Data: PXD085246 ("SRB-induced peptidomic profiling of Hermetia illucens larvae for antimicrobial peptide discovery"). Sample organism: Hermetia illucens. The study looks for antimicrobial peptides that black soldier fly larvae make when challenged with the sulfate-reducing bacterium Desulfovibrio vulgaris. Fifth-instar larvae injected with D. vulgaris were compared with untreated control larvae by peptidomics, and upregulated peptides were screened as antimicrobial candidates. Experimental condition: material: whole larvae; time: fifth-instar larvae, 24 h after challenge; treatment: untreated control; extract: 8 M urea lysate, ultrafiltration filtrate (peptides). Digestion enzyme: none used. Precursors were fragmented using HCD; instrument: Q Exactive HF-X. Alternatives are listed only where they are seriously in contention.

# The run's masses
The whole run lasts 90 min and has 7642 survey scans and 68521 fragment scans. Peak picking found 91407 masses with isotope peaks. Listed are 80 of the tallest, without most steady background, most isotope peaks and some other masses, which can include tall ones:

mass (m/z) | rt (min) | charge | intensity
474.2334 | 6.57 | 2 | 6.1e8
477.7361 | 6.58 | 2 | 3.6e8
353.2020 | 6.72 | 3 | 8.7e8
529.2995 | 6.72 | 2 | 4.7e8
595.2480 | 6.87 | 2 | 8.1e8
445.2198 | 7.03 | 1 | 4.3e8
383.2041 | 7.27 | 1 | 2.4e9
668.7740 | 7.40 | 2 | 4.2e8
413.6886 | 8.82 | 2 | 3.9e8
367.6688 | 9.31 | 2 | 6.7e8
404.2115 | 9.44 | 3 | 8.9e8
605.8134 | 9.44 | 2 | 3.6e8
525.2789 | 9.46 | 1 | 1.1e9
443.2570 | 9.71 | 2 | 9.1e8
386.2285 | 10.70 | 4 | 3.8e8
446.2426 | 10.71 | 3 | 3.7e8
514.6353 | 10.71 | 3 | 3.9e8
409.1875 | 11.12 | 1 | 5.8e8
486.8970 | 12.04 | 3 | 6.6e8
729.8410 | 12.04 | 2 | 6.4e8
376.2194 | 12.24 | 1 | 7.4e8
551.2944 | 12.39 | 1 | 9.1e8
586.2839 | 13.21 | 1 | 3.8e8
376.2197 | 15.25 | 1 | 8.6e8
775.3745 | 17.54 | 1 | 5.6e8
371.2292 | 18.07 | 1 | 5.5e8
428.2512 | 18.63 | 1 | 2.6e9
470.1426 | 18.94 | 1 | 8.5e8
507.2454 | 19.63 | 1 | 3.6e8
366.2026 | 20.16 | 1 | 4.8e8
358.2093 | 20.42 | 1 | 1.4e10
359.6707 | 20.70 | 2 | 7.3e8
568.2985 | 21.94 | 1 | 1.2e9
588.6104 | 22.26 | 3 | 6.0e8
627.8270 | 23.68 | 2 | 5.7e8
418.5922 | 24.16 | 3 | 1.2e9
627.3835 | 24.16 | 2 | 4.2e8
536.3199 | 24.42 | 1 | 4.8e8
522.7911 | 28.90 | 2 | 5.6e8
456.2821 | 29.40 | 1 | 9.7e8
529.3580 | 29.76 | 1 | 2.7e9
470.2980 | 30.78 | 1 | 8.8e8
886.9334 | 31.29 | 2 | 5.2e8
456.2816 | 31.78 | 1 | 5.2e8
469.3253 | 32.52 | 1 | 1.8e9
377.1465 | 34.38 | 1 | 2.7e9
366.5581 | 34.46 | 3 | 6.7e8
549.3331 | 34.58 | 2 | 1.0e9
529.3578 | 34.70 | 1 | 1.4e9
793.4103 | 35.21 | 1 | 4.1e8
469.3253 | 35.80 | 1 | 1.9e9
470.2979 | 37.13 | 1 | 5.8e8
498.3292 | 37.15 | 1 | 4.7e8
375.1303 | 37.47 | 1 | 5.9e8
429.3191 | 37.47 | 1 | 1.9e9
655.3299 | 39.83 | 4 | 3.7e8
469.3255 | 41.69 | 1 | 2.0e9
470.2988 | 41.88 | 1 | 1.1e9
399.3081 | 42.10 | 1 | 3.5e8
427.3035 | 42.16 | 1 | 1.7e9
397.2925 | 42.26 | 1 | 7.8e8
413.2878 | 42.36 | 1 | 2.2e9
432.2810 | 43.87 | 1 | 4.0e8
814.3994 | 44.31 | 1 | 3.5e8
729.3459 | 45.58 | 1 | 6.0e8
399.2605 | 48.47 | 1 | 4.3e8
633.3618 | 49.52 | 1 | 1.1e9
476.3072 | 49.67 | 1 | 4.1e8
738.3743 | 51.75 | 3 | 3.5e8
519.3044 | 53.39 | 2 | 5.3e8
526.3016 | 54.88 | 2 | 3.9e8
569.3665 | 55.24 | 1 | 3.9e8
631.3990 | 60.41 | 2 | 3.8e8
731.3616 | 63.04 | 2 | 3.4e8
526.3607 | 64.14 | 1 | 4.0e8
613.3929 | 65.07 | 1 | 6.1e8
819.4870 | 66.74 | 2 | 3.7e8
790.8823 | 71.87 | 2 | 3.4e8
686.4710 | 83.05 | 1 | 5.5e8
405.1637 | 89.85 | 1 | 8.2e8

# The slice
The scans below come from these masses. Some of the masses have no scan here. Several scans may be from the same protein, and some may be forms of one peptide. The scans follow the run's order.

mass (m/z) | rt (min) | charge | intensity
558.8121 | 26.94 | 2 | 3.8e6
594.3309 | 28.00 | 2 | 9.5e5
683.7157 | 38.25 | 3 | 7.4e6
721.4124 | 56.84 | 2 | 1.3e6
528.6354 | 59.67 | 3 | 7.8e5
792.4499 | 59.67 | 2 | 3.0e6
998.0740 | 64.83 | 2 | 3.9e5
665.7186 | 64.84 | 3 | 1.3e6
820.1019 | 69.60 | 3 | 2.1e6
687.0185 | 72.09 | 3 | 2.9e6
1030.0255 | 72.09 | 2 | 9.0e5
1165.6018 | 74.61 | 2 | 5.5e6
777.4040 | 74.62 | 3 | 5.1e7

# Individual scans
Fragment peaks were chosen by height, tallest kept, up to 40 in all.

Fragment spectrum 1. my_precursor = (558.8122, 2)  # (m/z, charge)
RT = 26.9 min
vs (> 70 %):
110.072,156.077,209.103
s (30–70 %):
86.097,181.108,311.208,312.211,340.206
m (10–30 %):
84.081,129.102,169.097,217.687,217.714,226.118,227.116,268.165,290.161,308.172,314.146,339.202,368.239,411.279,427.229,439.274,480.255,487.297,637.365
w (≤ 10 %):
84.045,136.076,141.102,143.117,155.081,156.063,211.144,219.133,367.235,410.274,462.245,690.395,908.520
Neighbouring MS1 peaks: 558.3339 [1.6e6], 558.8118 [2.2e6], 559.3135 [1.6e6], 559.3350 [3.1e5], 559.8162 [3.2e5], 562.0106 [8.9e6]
Rank 1: HAVATPIISAH
Probability correct: 99%
Marked peaks:
* 86.097 = Imm-L/I
* 110.072 = Imm-H
* 156.077 = y1
* 181.108 = a2
* 209.103 = b2
* 211.144 = int PI
* 227.116 = y2
* 290.161 = b3-H2O
* 308.172 = b3
* 314.146 = y3
* 427.229 = y4
* 462.245 = b5-H2O
* 480.255 = b5
* 637.365 = y6
* 690.395 = b7
* 908.520 = y9

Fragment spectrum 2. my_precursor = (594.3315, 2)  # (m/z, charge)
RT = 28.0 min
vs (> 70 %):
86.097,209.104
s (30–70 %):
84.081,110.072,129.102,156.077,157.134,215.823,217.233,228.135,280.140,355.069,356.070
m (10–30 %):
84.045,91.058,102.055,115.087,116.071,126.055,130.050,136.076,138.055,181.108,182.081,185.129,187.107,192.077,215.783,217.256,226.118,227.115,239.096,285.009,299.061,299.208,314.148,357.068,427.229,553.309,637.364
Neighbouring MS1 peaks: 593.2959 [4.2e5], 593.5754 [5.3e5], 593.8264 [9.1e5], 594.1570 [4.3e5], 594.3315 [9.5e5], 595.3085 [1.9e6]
Relative to scan 1, this peptide measures about 71.04 Da heavier. Shared peaks include scan 1's y1, y2, y3, y4 and y6. Shifted by that mass: scan 1's b2 to 280.140 (b3 here).
Rank 1: AHAVATPIISAH
Probability correct: 99%
Marked peaks:
* 86.097 = Imm-L/I
* 110.072 = Imm-H
* 156.077 = y1
* 181.108 = a2
* 209.104 = b2
* 227.115 = y2
* 280.140 = b3
* 314.148 = y3
* 427.229 = y4
* 637.364 = y6

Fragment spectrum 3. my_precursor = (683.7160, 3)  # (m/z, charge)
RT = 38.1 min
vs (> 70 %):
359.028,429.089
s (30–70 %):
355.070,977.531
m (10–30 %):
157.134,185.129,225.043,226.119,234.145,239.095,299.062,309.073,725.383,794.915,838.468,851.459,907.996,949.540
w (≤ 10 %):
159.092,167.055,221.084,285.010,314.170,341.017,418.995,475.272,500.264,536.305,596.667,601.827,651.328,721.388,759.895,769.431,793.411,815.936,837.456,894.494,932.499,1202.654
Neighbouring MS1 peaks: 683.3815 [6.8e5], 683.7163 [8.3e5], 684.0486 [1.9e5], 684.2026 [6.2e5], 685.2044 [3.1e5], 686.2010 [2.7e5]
Rank 1: no confident match

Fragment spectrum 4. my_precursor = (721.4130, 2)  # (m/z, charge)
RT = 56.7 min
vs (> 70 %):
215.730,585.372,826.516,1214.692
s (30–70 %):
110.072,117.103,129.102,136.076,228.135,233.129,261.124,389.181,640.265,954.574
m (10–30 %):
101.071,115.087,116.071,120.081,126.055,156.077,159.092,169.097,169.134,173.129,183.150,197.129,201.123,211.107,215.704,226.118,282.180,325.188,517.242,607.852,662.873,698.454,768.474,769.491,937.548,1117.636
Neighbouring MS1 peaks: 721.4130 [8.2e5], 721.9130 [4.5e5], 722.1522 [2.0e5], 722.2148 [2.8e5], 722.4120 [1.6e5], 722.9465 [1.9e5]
Rank 1: VQPYQGAIPIIRS
Probability correct: 99%
Marked peaks:
* 101.071 = Imm-Q
* 136.076 = Imm-Y
* 211.107 = b2-NH3
* 226.118 = int QP
* 228.135 = b2
* 233.129 = int PY-CO
* 261.124 = int PY
* 282.180 = int AIP
* 325.188 = b3
* 389.181 = int QPY
* 517.242 = int QPYQ
* 585.372 = y5
* 607.852 = y11^2
* 662.873 = y12-H2O^2
* 698.454 = y6
* 769.491 = y7
* 826.516 = y8
* 937.548 = y9-NH3
* 954.574 = y9
* 1117.636 = y10
* 1214.692 = y11

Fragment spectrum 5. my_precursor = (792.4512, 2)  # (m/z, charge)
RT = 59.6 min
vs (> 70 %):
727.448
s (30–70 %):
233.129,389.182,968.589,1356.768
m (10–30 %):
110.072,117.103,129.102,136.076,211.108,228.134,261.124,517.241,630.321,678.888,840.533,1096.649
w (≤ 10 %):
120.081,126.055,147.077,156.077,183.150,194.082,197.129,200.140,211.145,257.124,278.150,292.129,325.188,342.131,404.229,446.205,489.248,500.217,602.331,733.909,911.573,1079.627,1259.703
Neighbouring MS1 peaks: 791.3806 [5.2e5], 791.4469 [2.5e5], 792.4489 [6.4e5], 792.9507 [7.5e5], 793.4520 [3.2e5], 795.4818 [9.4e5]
Against scan 4, this peptide measures about 142.08 Da heavier. Recurring here: scan 4's b2 and b3. Moved by the same mass: that scan's y5 to 727.448 (y7 here), y6 to 840.533 (y8 here), y7 to 911.573 (y9 here), y8 to 968.589 (y10 here), y9 to 1096.649 (y11 here).
Rank 1: VQPYQGAIPIIRSAA
Probability correct: 99%
Marked peaks:
* 136.076 = Imm-Y
* 183.150 = int IP-CO
* 200.140 = a2
* 211.108 = b2-NH3
* 211.145 = int IP
* 228.134 = b2
* 233.129 = int PY-CO
* 257.124 = int QGA
* 261.124 = int PY
* 292.129 = int YQ
* 325.188 = b3
* 389.182 = int QPY
* 404.229 = y4
* 446.205 = int PYQG
* 517.241 = int QPYQ
* 678.888 = y13^2
* 727.448 = y7
* 733.909 = y14-H2O^2
* 840.533 = y8
* 911.573 = y9
* 968.589 = y10
* 1079.627 = y11-NH3
* 1096.649 = y11
* 1259.703 = y12
* 1356.768 = y13

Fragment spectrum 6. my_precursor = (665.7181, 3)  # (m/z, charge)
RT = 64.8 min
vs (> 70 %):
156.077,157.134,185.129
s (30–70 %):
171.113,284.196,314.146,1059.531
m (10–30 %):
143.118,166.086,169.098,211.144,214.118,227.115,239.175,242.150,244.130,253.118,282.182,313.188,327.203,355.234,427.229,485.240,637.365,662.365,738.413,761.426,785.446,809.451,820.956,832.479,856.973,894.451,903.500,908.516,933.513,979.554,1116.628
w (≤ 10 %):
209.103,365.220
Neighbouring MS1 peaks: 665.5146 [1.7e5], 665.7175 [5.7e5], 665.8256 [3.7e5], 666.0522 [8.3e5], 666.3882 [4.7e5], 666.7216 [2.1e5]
Against scan 2, the neutral mass is about 807.48 Da heavier. Recurring here: scan 2's y1, y2, y3, y4 and y6.
Rank 1: ALVAAPALTAHAVATPIISAH
Probability correct: 99%
Marked peaks:
* 143.118 = int VA-CO
* 156.077 = y1
* 157.134 = a2
* 169.098 = int AP
* 171.113 = int VA
* 185.129 = b2
* 209.103 = y2-H2O
* 211.144 = int PI
* 214.118 = y4^2
* 227.115 = y2
* 242.150 = int VAA
* 282.182 = int PAL
* 284.196 = b3
* 314.146 = y3
* 355.234 = b4
* 427.229 = y4
* 637.365 = y6
* 738.413 = y7
* 785.446 = y16^2
* 809.451 = y8
* 820.956 = y17^2
* 908.516 = y9
* 979.554 = y10
* 1116.628 = y11

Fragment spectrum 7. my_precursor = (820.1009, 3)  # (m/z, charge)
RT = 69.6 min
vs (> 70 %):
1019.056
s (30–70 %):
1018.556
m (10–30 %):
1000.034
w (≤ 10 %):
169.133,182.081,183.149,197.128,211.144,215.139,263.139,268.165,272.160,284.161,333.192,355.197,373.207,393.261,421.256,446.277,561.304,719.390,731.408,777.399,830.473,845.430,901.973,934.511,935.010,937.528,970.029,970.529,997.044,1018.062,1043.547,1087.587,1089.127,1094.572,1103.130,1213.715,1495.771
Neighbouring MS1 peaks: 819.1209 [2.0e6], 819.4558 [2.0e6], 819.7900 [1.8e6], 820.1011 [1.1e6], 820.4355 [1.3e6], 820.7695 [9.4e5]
Rank 1: SALTSPVIGHGWGHDLVGLDLWK
Probability correct: 99%
Marked peaks:
* 272.160 = b3
* 284.161 = int SPV
* 333.192 = y2
* 355.197 = b4-H2O
* 373.207 = b4
* 446.277 = y3
* 561.304 = y4
* 731.408 = y6
* 830.473 = y7
* 845.430 = y15^2
* 901.973 = y16^2
* 1000.034 = y18^2
* 1043.547 = y19^2
* 1495.771 = y13

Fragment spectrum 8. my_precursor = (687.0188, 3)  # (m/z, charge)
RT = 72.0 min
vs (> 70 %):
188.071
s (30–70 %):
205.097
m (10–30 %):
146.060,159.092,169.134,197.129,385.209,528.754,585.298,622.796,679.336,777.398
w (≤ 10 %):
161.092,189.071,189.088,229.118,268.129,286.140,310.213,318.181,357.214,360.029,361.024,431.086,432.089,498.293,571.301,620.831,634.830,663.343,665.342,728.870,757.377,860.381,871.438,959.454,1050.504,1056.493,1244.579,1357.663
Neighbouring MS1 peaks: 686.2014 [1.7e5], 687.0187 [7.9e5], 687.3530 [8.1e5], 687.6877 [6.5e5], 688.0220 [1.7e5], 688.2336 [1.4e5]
Rank 1: TSPVIGHGWGHDLVGLDLW
Probability correct: 99%
Marked peaks:
* 159.092 = Imm-W
* 161.092 = a2
* 169.134 = int PV-CO
* 189.088 = b2
* 197.129 = int PV
* 205.097 = y1
* 229.118 = int DL
* 268.129 = b3-H2O
* 286.140 = b3
* 310.213 = int PVI
* 318.181 = y2
* 357.214 = a4
* 385.209 = b4
* 498.293 = b5
* 585.298 = y5-H2O
* 622.796 = b12^2
* 679.336 = b13^2
* 728.870 = b14^2
* 757.377 = b15^2
* 871.438 = b17^2
* 1244.579 = b12
* 1357.663 = b13

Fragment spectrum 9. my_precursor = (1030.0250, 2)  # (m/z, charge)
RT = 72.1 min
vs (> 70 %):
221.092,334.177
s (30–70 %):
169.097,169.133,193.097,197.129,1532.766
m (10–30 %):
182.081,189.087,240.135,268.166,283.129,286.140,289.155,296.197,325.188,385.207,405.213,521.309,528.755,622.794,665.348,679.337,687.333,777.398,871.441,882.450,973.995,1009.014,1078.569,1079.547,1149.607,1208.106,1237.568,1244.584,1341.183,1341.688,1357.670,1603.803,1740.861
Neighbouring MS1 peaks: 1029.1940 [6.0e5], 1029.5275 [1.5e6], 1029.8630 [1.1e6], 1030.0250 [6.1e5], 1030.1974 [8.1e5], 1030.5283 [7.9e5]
Same neutral mass as scan 8, at another charge and at about the same time. Shared peaks include scan 8's b2, b3, b4, b12, b12^2, b13, b13^2 and b17^2.
Rank 1: TSPVIGHGWGHDLVGLDLW
Probability correct: 90%
Marked peaks:
* 189.087 = b2
* 286.140 = b3
* 385.207 = b4
* 622.794 = b12^2
* 679.337 = b13^2
* 871.441 = b17^2
* 1244.584 = b12
* 1357.670 = b13

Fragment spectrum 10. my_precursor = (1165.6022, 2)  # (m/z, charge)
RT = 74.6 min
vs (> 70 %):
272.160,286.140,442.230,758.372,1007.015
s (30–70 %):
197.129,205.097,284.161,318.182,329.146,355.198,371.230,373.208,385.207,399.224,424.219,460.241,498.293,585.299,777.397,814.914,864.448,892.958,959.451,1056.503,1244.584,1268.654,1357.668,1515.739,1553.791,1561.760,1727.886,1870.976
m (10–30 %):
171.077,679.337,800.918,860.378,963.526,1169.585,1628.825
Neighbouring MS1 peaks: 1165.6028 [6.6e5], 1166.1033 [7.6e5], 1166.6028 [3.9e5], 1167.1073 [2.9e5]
Against scan 7, the neutral mass is about 128.09 Da lighter. Shared peaks include scan 7's b3 and b4. Moved by the same mass: scan 7's y2 to 205.097 (y1 here), y3 to 318.182 (y2 here).
Rank 1: SALTSPVIGHGWGHDLVGLDLW
Probability correct: 99%
Marked peaks:
* 197.129 = int PV
* 205.097 = y1
* 272.160 = b3
* 284.161 = int SPV
* 286.140 = int TSP
* 318.182 = y2
* 355.198 = b4-H2O
* 373.208 = b4
* 385.207 = int TSPV
* 399.224 = int LTSP
* 442.230 = b5-H2O
* 460.241 = b5
* 585.299 = y5-H2O
* 758.372 = b15^2
* 814.914 = b16^2
* 864.448 = b17^2
* 892.958 = b18^2
* 963.526 = b10
* 1007.015 = b20^2
* 1515.739 = b15
* 1561.760 = y14
* 1628.825 = b16
* 1727.886 = b17
* 1870.976 = y17

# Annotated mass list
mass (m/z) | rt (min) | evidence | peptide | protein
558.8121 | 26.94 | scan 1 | HAVATPIISAH | Cuticle protein 16.5 (A0A7R8YSQ4)
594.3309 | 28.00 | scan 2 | AHAVATPIISAH | Cuticle protein 16.5 (A0A7R8YSQ4)
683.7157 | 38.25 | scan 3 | unlabelled | -
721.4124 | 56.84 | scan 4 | VQPYQGAIPIIRS | Uncharacterized protein (A0A7R8YNW2)
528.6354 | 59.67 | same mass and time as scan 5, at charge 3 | VQPYQGAIPIIRSAA | Uncharacterized protein (A0A7R8YNW2)
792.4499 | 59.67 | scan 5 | VQPYQGAIPIIRSAA | Uncharacterized protein (A0A7R8YNW2)
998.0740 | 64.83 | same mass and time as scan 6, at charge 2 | ALVAAPALTAHAVATPIISAH | Cuticle protein 16.5 (A0A7R8YSQ4)
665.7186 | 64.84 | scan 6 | ALVAAPALTAHAVATPIISAH | Cuticle protein 16.5 (A0A7R8YSQ4)
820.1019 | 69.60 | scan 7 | SALTSPVIGHGWGHDLVGLDLWK | Cuticle protein 16.5 (A0A7R8YSQ4)
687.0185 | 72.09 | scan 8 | TSPVIGHGWGHDLVGLDLW | Cuticle protein 16.5 (A0A7R8YSQ4)
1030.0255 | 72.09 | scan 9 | TSPVIGHGWGHDLVGLDLW | Cuticle protein 16.5 (A0A7R8YSQ4)
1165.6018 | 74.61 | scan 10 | SALTSPVIGHGWGHDLVGLDLW | Cuticle protein 16.5 (A0A7R8YSQ4)
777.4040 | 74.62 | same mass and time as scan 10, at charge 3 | SALTSPVIGHGWGHDLVGLDLW | Cuticle protein 16.5 (A0A7R8YSQ4)

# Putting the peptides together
- Scans 1, 2, 6, 7, 8, 9 and 10: 6 peptides of Cuticle protein 16.5 (HERILL_LOCUS4015, A0A7R8YSQ4). These scans cover residues 96-139 of its 146 residues.
- Scans 4 and 5: 2 peptides of Uncharacterized protein (HERILL_LOCUS135, A0A7R8YNW2). These scans cover residues 17-31 of its 102 residues.